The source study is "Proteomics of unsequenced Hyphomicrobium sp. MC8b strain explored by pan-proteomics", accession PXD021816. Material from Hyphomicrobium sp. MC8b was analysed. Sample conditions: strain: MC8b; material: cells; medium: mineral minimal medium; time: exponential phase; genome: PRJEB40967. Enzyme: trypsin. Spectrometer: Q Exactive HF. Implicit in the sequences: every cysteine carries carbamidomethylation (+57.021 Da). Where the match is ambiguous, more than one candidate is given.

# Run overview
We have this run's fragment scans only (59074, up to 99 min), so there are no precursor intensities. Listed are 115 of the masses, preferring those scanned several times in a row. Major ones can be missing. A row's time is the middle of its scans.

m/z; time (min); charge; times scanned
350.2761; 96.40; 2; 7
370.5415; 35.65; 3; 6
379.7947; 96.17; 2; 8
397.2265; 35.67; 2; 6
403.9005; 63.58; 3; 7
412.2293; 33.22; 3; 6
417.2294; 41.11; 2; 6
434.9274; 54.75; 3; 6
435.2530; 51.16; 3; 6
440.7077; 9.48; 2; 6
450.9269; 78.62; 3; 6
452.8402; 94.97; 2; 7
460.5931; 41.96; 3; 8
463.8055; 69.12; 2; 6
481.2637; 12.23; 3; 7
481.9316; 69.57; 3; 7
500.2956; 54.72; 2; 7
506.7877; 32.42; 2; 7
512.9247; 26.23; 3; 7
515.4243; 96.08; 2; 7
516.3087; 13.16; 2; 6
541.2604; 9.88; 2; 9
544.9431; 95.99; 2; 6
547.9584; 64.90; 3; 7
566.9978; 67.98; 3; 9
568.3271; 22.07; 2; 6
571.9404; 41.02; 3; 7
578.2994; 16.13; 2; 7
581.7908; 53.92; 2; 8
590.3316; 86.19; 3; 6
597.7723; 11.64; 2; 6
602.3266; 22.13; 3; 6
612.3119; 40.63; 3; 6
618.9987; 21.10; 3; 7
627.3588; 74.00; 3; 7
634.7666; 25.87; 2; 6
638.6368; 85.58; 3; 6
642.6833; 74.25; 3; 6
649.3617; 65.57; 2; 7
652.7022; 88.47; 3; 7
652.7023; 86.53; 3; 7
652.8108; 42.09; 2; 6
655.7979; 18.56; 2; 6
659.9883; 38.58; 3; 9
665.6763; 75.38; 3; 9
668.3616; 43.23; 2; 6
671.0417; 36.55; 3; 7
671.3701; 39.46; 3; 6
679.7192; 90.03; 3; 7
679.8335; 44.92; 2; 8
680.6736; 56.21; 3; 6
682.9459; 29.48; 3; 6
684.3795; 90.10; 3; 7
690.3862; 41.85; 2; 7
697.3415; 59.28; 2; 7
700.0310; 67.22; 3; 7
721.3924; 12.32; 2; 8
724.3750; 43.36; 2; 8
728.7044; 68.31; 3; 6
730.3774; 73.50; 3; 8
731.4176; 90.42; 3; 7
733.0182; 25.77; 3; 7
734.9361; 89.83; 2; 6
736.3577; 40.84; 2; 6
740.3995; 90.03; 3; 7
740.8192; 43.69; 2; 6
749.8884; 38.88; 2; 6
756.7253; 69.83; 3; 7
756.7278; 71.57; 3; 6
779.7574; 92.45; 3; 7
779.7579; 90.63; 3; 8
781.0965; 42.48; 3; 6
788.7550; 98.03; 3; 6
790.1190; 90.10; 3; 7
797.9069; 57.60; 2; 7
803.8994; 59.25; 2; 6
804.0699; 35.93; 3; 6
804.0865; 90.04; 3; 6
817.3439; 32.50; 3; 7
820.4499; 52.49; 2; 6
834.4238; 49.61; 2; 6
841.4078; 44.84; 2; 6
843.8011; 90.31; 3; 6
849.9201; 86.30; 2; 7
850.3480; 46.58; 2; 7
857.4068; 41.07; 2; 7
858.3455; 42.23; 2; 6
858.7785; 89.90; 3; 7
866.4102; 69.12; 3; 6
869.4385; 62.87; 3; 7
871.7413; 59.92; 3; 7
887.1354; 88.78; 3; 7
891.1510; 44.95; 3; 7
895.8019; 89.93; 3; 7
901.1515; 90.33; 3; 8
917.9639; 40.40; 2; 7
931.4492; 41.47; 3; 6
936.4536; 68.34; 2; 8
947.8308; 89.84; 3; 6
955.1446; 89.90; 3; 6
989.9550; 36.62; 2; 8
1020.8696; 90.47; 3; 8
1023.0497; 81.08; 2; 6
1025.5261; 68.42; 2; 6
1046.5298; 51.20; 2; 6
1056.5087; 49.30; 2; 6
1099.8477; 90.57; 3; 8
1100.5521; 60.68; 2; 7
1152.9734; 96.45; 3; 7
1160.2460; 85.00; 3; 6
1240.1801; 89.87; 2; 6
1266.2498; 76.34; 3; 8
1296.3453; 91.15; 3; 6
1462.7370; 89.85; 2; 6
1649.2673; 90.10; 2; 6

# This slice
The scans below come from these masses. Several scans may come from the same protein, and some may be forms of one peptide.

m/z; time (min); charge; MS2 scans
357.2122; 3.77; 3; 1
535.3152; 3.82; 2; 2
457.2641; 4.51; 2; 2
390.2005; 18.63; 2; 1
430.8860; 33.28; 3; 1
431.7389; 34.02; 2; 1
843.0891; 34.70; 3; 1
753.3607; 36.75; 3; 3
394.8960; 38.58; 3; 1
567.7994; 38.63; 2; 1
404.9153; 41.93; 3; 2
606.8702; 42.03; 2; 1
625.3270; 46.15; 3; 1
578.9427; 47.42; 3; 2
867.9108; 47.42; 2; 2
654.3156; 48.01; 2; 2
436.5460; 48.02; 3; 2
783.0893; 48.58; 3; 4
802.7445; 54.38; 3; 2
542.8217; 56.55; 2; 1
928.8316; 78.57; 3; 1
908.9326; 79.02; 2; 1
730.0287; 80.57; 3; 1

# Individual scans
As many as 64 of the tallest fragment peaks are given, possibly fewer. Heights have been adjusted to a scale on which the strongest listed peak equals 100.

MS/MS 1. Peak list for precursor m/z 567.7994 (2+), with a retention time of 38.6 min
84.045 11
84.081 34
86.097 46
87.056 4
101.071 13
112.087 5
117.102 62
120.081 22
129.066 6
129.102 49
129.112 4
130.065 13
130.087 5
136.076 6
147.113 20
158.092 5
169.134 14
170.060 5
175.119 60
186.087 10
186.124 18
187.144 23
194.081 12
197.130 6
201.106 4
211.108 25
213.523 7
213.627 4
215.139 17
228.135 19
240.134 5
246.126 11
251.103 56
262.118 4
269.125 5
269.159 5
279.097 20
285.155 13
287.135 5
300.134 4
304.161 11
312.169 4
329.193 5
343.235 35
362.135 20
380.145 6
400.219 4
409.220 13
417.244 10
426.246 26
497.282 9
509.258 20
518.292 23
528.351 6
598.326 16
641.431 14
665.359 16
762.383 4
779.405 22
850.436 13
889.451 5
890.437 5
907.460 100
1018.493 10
Explained peaks:
mz,ion
175.119,y1
417.244,y3
518.292,y4
665.359,y5
779.405,y6
850.436,y7
907.460,y8
228.135,b2
285.155,b3
158.092,y1-17
400.219,y3-17
762.383,y6-17
889.451,y8-18
890.437,y8-17
1018.493,y9-17
509.258,y9-18^2
211.108,b2-17
84.045,immonium Q-17
87.056,immonium N
101.071,immonium Q
112.087,immonium R-17
120.081,immonium F
129.112,immonium R
Sequence: VQGANFTVE(me)R 40%

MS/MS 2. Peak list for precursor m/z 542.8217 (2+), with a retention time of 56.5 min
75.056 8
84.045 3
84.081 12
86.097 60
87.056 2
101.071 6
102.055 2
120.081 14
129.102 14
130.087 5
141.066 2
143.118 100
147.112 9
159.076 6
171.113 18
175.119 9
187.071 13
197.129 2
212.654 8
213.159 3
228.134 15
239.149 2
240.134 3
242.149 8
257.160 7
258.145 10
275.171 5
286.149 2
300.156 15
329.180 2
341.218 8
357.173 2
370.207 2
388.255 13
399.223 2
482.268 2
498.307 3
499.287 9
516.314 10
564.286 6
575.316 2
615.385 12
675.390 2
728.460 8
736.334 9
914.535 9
Explained peaks:
mz,ion
147.112,y1
275.171,y2
388.255,y3
516.314,y4
615.385,y5
728.460,y6
914.535,y8
171.113,b2
228.134,b3
357.173,b4
129.102,y1-18
130.087,y1-17
257.160,y2-18
258.145,y2-17
499.287,y4-17
143.118,a2
329.180,a4
159.076,internal-GE-28
187.071,internal-GE
213.159,internal-LV
242.149,internal-QL
300.156,internal-IGE
341.218,internal-LVQ
370.207,internal-QLQ
399.223,internal-GELV
84.045,immonium E-18
84.081,immonium K-17
86.097,immonium L/I
101.071,immonium Q
102.055,immonium E
Sequence: GIGELVQLQK 99%

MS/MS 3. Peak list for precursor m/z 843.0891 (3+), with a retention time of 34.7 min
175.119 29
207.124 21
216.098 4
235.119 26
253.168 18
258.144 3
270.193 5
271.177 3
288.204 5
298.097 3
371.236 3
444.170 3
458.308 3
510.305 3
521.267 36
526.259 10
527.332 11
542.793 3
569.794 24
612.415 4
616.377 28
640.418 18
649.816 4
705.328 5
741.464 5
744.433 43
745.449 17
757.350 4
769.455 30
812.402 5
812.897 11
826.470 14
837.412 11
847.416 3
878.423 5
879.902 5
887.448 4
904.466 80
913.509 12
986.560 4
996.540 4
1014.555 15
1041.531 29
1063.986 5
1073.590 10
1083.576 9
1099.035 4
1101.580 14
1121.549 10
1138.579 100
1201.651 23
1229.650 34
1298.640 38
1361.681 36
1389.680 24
Explained peaks:
mz,ion
175.119,y1
288.204,y2
458.308,y4
616.377,y6
744.433,y7
904.466,y8
1041.531,y9
521.267,y9^2
1138.579,y10
569.794,y10^2
649.816,y11^2
757.350,y13^2
879.902,y16^2
270.193,b2
371.236,b3
527.332,b5
640.418,b6
769.455,b7
826.470,b8
913.509,b9
1014.555,b10
1101.580,b11
1229.650,b12
1389.680,b13
812.402,b15^2
1063.986,b20^2
271.177,y2-17
887.448,y8-17
1121.549,y10-17
705.328,y12-17^2
253.168,b2-17
510.305,b5-17
996.540,b10-18
1083.576,b11-18
612.415,a6
741.464,a7
986.560,a10
1073.590,a11
1201.651,a12
1361.681,a13
837.412,precursor-17^3
207.124,internal-PH-28
216.098,internal-SQ
235.119,internal-PH
258.144,internal-TGV
298.097,internal-HC
Sequence: LRTGVLEGSTSQCPHCQGTGIIR 99%

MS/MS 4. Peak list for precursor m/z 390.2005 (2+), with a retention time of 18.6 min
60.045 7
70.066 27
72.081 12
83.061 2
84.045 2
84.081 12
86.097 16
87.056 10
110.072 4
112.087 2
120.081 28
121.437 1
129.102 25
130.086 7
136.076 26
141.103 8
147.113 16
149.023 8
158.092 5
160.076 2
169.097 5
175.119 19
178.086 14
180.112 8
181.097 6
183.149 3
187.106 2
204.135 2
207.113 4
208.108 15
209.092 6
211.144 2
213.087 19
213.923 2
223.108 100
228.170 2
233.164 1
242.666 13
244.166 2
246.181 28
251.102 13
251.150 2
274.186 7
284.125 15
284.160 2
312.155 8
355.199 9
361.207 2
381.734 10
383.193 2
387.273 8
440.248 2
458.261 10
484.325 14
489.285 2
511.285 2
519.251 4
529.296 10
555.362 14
Explained peaks:
mz,ion
147.113,y1
246.181,y2
361.207,y3
458.261,y4
529.296,y5
251.102,b2
129.102,y1-18
130.086,y1-17
228.170,y2-18
440.248,y4-18
511.285,y5-18
60.045,a1
223.108,a2
141.103,internal-AP-28
169.097,internal-AP
213.087,internal-PD
284.125,internal-APD
312.155,internal-PDV
383.193,internal-APDV
70.066,immonium P
72.081,immonium V
84.081,immonium K-17
136.076,immonium Y
Sequence: SYAPDVK 98%

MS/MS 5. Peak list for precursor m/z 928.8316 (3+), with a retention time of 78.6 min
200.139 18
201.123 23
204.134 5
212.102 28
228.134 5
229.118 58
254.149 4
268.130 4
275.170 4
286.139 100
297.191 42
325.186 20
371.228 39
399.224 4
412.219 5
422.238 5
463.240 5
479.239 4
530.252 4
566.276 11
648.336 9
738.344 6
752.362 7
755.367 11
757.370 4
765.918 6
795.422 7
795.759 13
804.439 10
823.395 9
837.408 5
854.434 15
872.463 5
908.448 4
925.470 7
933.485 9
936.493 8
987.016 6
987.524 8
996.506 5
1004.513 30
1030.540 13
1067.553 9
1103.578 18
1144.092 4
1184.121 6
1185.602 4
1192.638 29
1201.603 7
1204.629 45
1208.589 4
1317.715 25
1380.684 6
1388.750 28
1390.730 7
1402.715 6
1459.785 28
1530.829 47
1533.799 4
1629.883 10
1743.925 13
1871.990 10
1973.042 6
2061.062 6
Explained peaks:
mz,ion
204.134,y2
275.170,y3
987.524,y20^2
2061.062,y21
229.118,b2
286.139,b3
399.224,b4
1184.121,y25-18^2
268.130,b3-18
201.123,a2
371.228,a4
212.102,internal-PGG
228.134,internal-GGI
325.186,internal-GIPG
412.219,internal-PGGIS
Sequence: VEGIPGGISTGANVAAAISVAQRPEYAGK at M+1 60%; or VEGIPGGISTGANVAAAISVAERPEYAGK 25%
Different peptides fit this precursor.

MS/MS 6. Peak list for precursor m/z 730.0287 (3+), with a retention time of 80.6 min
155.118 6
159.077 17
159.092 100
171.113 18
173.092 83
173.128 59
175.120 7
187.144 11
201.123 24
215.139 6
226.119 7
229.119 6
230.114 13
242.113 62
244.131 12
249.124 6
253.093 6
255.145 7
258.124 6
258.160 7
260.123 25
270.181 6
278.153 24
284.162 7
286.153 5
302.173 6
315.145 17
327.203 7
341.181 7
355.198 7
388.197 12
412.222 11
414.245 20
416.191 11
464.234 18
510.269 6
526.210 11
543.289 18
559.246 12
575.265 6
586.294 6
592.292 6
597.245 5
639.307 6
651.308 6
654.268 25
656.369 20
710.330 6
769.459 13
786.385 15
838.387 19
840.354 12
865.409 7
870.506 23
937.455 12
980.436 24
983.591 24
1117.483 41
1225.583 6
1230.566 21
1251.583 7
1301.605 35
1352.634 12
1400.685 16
Explained peaks:
mz,ion
278.153,y2
464.234,y3
592.292,y4
865.409,y6
980.436,y7
1117.483,y8
559.246,y8^2
1230.566,y9
1301.605,y10
651.308,y10^2
1400.685,y11
173.092,b2
260.123,b3
575.265,y4-17
242.113,b3-18
355.198,b4-18
159.077,internal-AS
171.113,internal-VA
173.128,internal-SI-28
187.144,internal-IT-28
201.123,internal-SI
215.139,internal-IT
230.114,internal-TGA
253.093,internal-HD
258.124,internal-AW
258.160,internal-WV-28
284.162,internal-SIT-18
286.153,internal-WV
302.173,internal-SIT
315.145,internal-QW
416.191,internal-TGAW
526.210,internal-LHDC
159.092,immonium W
Sequence: TASITGAWVALHDCIQWMK 99%

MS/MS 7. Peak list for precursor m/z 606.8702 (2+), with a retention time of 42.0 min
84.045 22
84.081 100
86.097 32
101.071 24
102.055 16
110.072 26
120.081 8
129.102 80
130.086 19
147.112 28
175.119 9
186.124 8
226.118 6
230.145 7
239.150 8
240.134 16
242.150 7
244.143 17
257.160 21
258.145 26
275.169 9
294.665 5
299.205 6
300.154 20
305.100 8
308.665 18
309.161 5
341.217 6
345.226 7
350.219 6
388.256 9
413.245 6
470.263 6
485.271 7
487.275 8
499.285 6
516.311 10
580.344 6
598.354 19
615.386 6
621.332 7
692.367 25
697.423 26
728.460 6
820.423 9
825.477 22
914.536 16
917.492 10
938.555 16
Relative to scan 2, this peptide measures about 128.10 Da heavier. Shared peaks include that scan's y1, y2, y3, y4, y5, y6 and y8. Moved by the same mass: scan 2's b2 to 299.205 (b3 here), b4 to 485.271 (b5 here).
Explained peaks:
mz,ion
147.112,y1
275.169,y2
388.256,y3
516.311,y4
615.386,y5
728.460,y6
914.536,y8
186.124,b2
299.205,b3
485.271,b5
598.354,b6
697.423,b7
825.477,b8
413.245,b8^2
938.555,b9
129.102,y1-18
130.086,y1-17
257.160,y2-18
258.145,y2-17
499.285,y4-17
580.344,b6-18
300.154,internal-IGE
341.217,internal-LVQ
470.263,internal-ELVQ
84.045,immonium E-18
84.081,immonium K-17
86.097,immonium L/I
101.071,immonium Q
102.055,immonium E
Sequence: KGIGELVQLQK 99%
Probably co-isolated: HLVHEVTSPQAFEGLR (3+), giving y1 175.119, y3 345.226, b3 350.219, b4 487.275, y5 621.332, y6 692.367

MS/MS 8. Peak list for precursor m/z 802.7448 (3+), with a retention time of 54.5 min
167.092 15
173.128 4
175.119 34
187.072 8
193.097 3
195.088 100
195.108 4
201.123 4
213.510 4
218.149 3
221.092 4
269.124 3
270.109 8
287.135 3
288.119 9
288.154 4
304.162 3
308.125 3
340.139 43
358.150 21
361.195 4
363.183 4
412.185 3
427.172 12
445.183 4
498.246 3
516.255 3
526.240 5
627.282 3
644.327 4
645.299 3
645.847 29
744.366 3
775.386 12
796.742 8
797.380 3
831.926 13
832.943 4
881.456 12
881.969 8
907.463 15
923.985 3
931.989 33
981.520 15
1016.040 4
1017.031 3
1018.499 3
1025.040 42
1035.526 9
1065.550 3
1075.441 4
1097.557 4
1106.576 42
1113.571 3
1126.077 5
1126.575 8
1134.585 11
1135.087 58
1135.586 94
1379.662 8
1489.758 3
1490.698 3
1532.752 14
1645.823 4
Explained peaks: nothing assigned
Sequence: unidentified

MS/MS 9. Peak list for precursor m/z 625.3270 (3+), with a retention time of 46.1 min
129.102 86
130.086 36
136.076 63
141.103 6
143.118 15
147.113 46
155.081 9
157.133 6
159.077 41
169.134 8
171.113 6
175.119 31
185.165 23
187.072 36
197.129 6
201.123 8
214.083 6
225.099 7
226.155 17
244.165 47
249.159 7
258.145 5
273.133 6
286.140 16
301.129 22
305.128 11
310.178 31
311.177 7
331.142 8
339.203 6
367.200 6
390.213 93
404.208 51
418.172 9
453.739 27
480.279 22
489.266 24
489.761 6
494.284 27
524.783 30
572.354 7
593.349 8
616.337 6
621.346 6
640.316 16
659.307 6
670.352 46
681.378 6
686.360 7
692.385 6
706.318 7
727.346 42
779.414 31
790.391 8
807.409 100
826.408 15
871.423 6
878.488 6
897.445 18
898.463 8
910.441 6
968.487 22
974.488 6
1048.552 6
Explained peaks:
mz,ion
147.113,y1
310.178,y2
480.279,y4
640.316,y5
727.346,y6
826.408,y7
897.445,y8
968.487,y9
453.739,b8^2
489.266,b9^2
1048.552,b10
524.783,b10^2
129.102,y1-18
130.086,y1-17
367.200,b4-18
258.145,internal-AVS
331.142,internal-CGL
418.172,internal-AVSC
136.076,immonium Y
Sequence: DGVLRDHIAAVSCGLYK 99%

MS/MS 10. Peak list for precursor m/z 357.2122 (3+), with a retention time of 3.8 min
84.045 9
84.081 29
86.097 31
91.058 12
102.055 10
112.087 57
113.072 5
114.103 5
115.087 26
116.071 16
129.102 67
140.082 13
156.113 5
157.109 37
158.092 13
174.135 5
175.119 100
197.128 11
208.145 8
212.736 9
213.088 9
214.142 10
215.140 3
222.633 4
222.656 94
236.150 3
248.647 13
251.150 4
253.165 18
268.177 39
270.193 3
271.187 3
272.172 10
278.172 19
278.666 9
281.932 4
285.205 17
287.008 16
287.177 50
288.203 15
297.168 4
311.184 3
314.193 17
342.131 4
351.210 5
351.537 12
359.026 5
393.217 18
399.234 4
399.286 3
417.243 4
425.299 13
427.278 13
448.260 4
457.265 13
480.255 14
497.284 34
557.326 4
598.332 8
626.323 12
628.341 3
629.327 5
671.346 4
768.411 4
Explained peaks:
mz,ion
175.119,y1
222.656,y3^2
287.177,y4^2
393.217,y6^2
457.265,y7^2
285.205,b2
497.284,b4
626.323,b5
448.260,b7^2
157.109,y1-18
158.092,y1-17
314.193,y2-17
427.278,y3-17
214.142,y3-17^2
278.172,y4-18^2
278.666,y4-17^2
671.346,y5-17
268.177,b2-17
480.255,b4-17
598.332,a5
351.210,precursor-18^3
351.537,precursor-17^3
213.088,internal-PD
270.193,internal-LR
342.131,internal-PDE
399.234,internal-ELR
84.045,immonium E-18
84.081,immonium K-17
86.097,immonium L/I
102.055,immonium E
112.087,immonium R-17
Sequence: RKPDELRR 99%

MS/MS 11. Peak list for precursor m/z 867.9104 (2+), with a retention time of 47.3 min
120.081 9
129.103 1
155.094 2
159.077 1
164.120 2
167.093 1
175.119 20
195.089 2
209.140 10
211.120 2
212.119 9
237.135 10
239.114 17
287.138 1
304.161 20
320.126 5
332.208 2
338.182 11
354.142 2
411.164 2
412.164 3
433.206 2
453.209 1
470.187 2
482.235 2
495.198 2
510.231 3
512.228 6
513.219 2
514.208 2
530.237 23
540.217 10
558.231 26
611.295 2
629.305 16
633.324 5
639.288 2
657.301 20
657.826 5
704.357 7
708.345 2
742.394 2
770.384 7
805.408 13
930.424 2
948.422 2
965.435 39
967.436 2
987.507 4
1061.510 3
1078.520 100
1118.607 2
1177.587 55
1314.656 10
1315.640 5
Explained peaks:
mz,ion
175.119,y1
304.161,y2
433.206,y3
633.324,y5
704.357,y6
805.408,y7
965.435,y8
1078.520,y9
1177.587,y10
1314.656,y11
657.826,y11^2
708.345,y12^2
320.126,b3
558.231,b5
657.301,b6
770.384,b7
930.424,b8
287.138,y2-17
948.422,y8-17
540.217,b5-18
639.288,b6-18
530.237,a5
629.305,a6
742.394,a7
159.077,internal-AS
209.140,internal-HV-28
211.120,internal-TH-28
237.135,internal-HV
239.114,internal-TH
338.182,internal-THV
354.142,internal-DTH
411.164,internal-GDTH
453.209,internal-DTHV
120.081,immonium F
Sequence: FGDTHVLCTASLEER 99%

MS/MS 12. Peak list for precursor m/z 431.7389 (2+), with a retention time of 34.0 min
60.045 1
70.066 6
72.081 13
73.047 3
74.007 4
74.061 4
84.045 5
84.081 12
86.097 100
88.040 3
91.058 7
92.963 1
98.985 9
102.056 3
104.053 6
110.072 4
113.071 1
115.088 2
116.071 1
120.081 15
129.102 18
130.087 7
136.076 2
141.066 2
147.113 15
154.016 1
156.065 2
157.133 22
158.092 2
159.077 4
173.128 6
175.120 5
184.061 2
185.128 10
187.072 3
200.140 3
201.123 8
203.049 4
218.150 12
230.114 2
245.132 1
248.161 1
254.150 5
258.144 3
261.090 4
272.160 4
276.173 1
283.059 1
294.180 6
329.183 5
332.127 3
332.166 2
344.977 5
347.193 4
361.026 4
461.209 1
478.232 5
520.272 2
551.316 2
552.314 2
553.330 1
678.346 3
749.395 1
Explained peaks:
mz,ion
147.113,y1
218.150,y2
347.193,y3
478.232,y4
678.346,y6
185.128,b2
272.160,b3
129.102,y1-18
130.087,y1-17
200.140,y2-18
201.123,y2-17
329.183,y3-18
461.209,y4-17
254.150,b3-18
157.133,a2
141.066,internal-AS-18
159.077,internal-AS
245.132,internal-LM
261.090,internal-ME
332.127,internal-MEA
332.166,internal-SLM
60.045,immonium S
84.045,immonium E-18
84.081,immonium K-17
86.097,immonium L/I
102.056,immonium E
104.053,immonium M
Sequence: LASLMEAK 99%

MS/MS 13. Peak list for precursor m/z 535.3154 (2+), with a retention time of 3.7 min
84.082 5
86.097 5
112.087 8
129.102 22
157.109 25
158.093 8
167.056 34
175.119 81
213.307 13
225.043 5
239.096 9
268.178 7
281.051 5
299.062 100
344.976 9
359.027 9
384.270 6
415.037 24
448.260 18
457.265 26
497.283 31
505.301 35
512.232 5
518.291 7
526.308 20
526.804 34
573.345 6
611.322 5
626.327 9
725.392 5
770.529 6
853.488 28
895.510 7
The same neutral mass as scan 10, at another charge and at about the same time. Shared peaks include that scan's b4, b5, b7^2, y1 and y7^2.
Explained peaks:
mz,ion
175.119,y1
573.345,y4
457.265,y7^2
497.283,b4
626.327,b5
895.510,b7
448.260,b7^2
157.109,y1-18
158.093,y1-17
268.178,b2-17
526.308,precursor-18^2
526.804,precursor-17^2
84.082,immonium K-17
86.097,immonium L/I
112.087,immonium R-17
Sequence: RKPDELRR 90%

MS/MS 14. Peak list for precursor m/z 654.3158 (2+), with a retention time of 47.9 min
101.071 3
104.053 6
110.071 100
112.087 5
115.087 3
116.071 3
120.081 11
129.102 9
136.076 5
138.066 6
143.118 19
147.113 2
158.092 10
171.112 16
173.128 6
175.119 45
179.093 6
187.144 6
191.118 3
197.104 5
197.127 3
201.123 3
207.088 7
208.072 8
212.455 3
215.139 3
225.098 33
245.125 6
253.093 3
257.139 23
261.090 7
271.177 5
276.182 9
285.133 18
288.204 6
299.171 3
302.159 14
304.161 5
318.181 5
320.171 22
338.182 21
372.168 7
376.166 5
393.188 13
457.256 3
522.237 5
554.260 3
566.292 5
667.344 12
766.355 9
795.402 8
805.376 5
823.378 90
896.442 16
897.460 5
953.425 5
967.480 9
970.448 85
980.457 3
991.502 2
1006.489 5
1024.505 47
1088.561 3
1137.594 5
Explained peaks:
mz,ion
175.119,y1
393.188,y3
522.237,y4
766.355,y6
823.378,y7
970.448,y8
554.260,y9^2
201.123,b2
338.182,b3
158.092,y1-17
245.125,y2-17
376.166,y3-17
805.376,y7-18
953.425,y8-17
320.171,b3-18
173.128,a2
143.118,internal-GL-28
171.112,internal-GL
197.104,internal-SH-28
207.088,internal-SH-18
225.098,internal-SH
257.139,internal-HF-28
261.090,internal-ME
285.133,internal-HF
318.181,internal-FGL
372.168,internal-SHF
104.053,immonium M
110.071,immonium H
112.087,immonium R-17
120.081,immonium F
Sequence: ISHFGLMEMSR 99%

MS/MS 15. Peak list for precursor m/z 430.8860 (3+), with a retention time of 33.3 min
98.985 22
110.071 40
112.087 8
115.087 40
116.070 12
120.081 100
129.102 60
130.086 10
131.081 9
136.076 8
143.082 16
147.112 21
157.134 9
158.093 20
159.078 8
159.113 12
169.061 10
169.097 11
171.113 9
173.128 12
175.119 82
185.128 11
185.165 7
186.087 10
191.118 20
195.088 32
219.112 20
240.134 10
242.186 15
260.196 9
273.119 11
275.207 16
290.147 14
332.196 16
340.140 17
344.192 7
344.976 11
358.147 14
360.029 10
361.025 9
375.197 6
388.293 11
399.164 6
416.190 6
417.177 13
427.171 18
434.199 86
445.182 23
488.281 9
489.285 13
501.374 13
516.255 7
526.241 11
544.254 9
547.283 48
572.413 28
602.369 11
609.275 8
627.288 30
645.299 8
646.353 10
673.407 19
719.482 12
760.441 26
Explained peaks:
mz,ion
175.119,y1
290.147,y2
434.199,y4
547.283,y5
646.353,y6
195.088,b2
358.147,b3
445.182,b4
544.254,b5
645.299,b6
158.093,y1-17
273.119,y2-17
416.190,y4-18
417.177,y4-17
340.140,b3-18
427.171,b4-18
526.241,b5-18
627.288,b6-18
516.255,a5
171.113,internal-LG
110.071,immonium H
112.087,immonium R-17
136.076,immonium Y
Sequence: HGYSVTVLGSDR 99%

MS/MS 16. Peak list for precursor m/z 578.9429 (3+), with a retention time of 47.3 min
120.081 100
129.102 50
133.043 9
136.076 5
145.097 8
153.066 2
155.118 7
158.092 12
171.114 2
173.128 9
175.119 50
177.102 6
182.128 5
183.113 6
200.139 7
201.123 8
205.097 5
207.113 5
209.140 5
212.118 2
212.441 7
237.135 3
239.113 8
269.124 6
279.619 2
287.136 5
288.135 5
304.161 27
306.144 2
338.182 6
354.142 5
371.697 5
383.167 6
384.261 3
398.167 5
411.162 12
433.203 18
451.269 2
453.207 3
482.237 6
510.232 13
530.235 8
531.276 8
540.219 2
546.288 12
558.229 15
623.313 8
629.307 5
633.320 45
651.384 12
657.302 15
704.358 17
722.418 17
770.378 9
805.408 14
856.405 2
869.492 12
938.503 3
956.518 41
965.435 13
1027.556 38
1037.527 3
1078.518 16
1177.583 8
Same neutral mass as scan 11, in a different charge state and at about the same time. Shared peaks include scan 11's y2, y3, y5, y6, y7, y8, y9 and y10.
Explained peaks:
mz,ion
175.119,y1
304.161,y2
433.203,y3
546.288,y4
633.320,y5
704.358,y6
805.408,y7
965.435,y8
1078.518,y9
1177.583,y10
205.097,b2
558.229,b5
279.619,b5^2
657.302,b6
770.378,b7
158.092,y1-17
287.136,y2-17
540.219,b5-18
177.102,a2
530.235,a5
629.307,a6
173.128,internal-SL-28
183.113,internal-SL-18
201.123,internal-SL
209.140,internal-HV-28
237.135,internal-HV
239.113,internal-TH
338.182,internal-THV
354.142,internal-DTH
411.162,internal-GDTH
451.269,internal-THVL
453.207,internal-DTHV
120.081,immonium F
133.043,immonium C(cam)
Sequence: FGDTHVLCTASLEER 99%

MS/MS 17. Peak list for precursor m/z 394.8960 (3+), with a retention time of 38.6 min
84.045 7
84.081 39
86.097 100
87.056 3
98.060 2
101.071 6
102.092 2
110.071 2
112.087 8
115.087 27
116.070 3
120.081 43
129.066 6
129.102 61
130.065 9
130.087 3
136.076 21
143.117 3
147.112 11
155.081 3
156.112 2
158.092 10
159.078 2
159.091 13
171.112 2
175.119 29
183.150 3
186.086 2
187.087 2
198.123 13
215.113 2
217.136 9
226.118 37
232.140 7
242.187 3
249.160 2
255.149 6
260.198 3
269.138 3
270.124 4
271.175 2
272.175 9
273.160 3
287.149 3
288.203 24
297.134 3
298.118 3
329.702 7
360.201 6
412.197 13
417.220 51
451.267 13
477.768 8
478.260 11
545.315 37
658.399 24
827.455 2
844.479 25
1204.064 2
Explained peaks:
mz,ion
175.119,y1
232.140,y2
360.201,y3
417.220,y4
545.315,y5
273.160,y5^2
658.399,y6
329.702,y6^2
844.479,y7
158.092,y1-17
215.113,y2-17
827.455,y7-17
478.260,y8-17^2
183.150,a2
186.086,internal-GQ
198.123,internal-PQ-28
226.118,internal-PQ
242.187,internal-LK
412.197,internal-PQW
84.045,immonium Q-17
84.081,immonium K-17
86.097,immonium L/I
101.071,immonium Q
112.087,immonium R-17
159.091,immonium W
Sequence: LPQWLKGQGR 99%

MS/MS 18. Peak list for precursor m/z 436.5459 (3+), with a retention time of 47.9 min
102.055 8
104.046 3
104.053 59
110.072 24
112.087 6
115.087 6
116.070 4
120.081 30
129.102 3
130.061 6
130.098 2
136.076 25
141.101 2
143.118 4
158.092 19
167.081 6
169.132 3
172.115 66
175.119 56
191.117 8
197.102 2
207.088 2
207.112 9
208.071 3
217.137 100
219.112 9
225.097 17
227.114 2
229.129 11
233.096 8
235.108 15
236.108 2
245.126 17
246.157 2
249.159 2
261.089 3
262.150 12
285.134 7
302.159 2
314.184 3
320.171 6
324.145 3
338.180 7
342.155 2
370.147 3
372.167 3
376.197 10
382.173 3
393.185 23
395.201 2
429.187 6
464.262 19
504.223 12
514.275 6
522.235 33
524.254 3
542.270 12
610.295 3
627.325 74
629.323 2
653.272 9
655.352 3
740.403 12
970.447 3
The same neutral mass as scan 14, in a different charge state and at about the same time. The peaks in common include scan 14's b3, y1, y3, y4 and y8.
Explained peaks:
mz,ion
175.119,y1
262.150,y2
393.185,y3
197.102,y3^2
522.235,y4
653.272,y5
970.447,y8
338.180,b3
542.270,b5
655.352,b6
158.092,y1-17
245.126,y2-17
504.223,y4-18
320.171,b3-18
524.254,b5-18
514.275,a5
342.155,internal-HFG
372.167,internal-SHF
429.187,internal-SHFG
102.055,immonium E
104.053,immonium M
110.072,immonium H
112.087,immonium R-17
120.081,immonium F
Sequence: ISHFGLMEMSR 99%

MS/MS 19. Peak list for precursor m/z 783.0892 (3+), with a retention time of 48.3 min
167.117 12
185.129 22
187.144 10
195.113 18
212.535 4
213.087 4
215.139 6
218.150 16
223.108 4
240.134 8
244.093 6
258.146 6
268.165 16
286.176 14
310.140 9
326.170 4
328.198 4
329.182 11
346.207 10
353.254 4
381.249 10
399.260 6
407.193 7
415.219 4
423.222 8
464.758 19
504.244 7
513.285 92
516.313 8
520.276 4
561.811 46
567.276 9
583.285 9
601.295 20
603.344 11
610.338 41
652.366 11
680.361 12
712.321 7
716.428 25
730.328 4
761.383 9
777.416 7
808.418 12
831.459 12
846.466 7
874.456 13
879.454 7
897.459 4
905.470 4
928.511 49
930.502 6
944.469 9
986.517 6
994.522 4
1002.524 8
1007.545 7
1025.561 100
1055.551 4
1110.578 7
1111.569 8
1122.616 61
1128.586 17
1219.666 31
Explained peaks: nothing assigned
Sequence: no reliable match

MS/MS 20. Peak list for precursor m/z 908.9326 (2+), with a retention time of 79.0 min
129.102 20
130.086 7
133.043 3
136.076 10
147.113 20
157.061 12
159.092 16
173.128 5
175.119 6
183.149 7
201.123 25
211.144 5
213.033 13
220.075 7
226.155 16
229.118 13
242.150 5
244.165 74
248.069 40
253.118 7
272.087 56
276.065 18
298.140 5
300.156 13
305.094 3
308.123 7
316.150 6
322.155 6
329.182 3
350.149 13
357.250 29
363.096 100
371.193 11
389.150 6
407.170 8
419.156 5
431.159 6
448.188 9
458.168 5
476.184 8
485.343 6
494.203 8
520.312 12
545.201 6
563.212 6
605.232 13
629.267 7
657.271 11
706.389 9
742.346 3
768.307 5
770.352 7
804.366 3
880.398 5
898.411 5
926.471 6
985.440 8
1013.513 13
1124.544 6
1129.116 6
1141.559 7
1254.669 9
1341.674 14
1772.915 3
Explained peaks: nothing assigned
Sequence: no peptide assigned

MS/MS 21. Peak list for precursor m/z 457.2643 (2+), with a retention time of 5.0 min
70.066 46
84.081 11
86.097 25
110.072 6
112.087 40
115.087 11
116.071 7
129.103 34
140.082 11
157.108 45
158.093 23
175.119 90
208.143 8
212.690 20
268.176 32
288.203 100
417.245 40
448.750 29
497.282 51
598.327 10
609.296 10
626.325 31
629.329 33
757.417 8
Relative to scan 10, this peptide measures about 156.10 Da lighter. Recurring here: scan 10's b4, b5 and y1.
Explained peaks:
mz,ion
175.119,y1
288.203,y2
417.245,y3
629.329,y5
757.417,y6
497.282,b4
626.325,b5
157.108,y1-18
158.093,y1-17
268.176,b2-17
609.296,b5-17
598.327,a5
448.750,precursor-17^2
70.066,immonium P
84.081,immonium K-17
86.097,immonium L/I
112.087,immonium R-17
Sequence: RKPDELR 99%

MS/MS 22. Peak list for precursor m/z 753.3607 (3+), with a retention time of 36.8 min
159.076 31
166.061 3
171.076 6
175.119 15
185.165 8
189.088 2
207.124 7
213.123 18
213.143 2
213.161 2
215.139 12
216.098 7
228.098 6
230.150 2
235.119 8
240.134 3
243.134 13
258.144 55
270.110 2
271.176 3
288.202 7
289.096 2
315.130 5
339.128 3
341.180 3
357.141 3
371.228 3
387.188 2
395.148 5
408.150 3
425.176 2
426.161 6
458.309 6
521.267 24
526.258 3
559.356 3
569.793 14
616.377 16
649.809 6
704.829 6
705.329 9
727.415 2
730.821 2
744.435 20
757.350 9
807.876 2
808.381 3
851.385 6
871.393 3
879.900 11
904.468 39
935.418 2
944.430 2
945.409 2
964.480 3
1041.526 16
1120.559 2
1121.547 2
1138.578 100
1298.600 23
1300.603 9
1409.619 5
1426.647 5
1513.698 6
Against scan 3, the neutral mass is about 269.19 Da lighter. Recurring here: that scan's y8, y9, y9^2, y10, y10^2, y11^2, y13^2 and y16^2. Shifted by that mass: that scan's b5 to 258.144 (b3 here), b6 to 371.228 (b4 here).
Explained peaks:
mz,ion
175.119,y1
288.202,y2
458.309,y4
559.356,y5
616.377,y6
744.435,y7
904.468,y8
1041.526,y9
521.267,y9^2
1138.578,y10
569.793,y10^2
1298.600,y11
649.809,y11^2
1513.698,y13
757.350,y13^2
807.876,y14^2
851.385,y15^2
879.900,y16^2
944.430,y17^2
159.076,b2
258.144,b3
371.228,b4
271.176,y2-17
727.415,y7-17
1120.559,y10-18
1121.547,y10-17
704.829,y12-18^2
705.329,y12-17^2
871.393,y16-17^2
935.418,y17-18^2
240.134,b3-18
230.150,a3
171.076,internal-ST-18
185.165,internal-VL-28
189.088,internal-ST
207.124,internal-PH-28
213.161,internal-VL
215.139,internal-LE-28
216.098,internal-SQ
235.119,internal-PH
243.134,internal-LE
289.096,internal-QC
387.188,internal-LEGS
395.148,internal-CPH
808.381,y14^2+i
Sequence: TGVLEGSTSQCPHCQGTGIIR 99%

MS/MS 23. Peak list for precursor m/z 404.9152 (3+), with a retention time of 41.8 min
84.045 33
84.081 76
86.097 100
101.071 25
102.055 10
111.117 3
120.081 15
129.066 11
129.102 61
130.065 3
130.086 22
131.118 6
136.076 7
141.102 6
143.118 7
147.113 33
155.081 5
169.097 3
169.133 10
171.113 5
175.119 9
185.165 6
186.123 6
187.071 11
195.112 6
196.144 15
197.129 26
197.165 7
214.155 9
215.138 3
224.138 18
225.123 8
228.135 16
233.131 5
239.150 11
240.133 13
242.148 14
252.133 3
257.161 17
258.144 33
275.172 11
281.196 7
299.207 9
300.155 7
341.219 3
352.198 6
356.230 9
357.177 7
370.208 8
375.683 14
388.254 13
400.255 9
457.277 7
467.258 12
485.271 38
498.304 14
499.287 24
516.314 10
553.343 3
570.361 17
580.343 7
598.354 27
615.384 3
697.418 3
Same neutral mass as scan 7, at another charge and at about the same time. Recurring here: scan 7's b5, b6, b7, y1, y2, y3, y4 and y5.
Explained peaks:
mz,ion
147.113,y1
275.172,y2
388.254,y3
516.314,y4
615.384,y5
186.123,b2
299.207,b3
356.230,b4
485.271,b5
598.354,b6
697.418,b7
129.102,y1-18
130.086,y1-17
257.161,y2-18
258.144,y2-17
498.304,y4-18
499.287,y4-17
169.097,b2-17
281.196,b3-18
141.102,b3-18^2
467.258,b5-18
580.343,b6-18
457.277,a5
570.361,a6
228.135,internal-GIG
300.155,internal-IGE
341.219,internal-LVQ
357.177,internal-GIGE
370.208,internal-QLQ
84.045,immonium E-18
84.081,immonium K-17
86.097,immonium L/I
101.071,immonium Q
102.055,immonium E
Sequence: KGIGELVQLQK 99%

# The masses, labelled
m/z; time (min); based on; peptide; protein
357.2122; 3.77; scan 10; RKPDELRR; rph
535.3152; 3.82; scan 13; RKPDELRR; rph
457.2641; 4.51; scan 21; RKPDELR; rph
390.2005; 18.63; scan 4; SYAPDVK; -
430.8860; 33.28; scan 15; HGYSVTVLGSDR; rne
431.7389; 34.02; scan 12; LASLMEAK; Septal ring factor EnvC, activator of murein hydrolases AmiA and AmiB (A0A1I7NUE8)
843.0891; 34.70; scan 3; LRTGVLEGSTSQCPHCQGTGIIR; rne
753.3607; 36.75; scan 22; TGVLEGSTSQCPHCQGTGIIR; rne
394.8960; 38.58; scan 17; LPQWLKGQGR; rph
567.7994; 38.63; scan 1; VQGANFTVE(me)R (only a guess); rne, if the peptide is right
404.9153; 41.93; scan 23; KGIGELVQLQK; rph
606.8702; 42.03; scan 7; KGIGELVQLQK; rph
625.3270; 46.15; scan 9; DGVLRDHIAAVSCGLYK; a variant or close relative of rph
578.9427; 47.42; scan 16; FGDTHVLCTASLEER; rph
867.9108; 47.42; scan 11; FGDTHVLCTASLEER; rph
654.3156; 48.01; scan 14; ISHFGLMEMSR; rne
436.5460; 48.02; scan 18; ISHFGLMEMSR; rne
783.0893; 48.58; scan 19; unlabelled; -
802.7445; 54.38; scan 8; unlabelled; -
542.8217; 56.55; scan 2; GIGELVQLQK; rph
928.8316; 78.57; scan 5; VEGIPGGISTGANVAAAISVAQRPEYAGK at M+1 (uncertain); -
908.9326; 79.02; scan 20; unlabelled; -
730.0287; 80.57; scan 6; TASITGAWVALHDCIQWMK; rph

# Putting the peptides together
- Scans 2, 6, 7, 9, 10, 11, 13, 16, 17, 21 and 23: 8 peptides of Ribonuclease PH (rph, A0A1I7NTC7, Hyphomicrobium facile) or of its close relatives.
- Scans 3, 14, 15, 18 and 22: 4 peptides of Ribonuclease E (rne, N0B2L6, Hyphomicrobium denitrificans). These scans cover residues 579-589, 592-614 and 666-677 of its 1003 residues. Scan 1 may belong here too.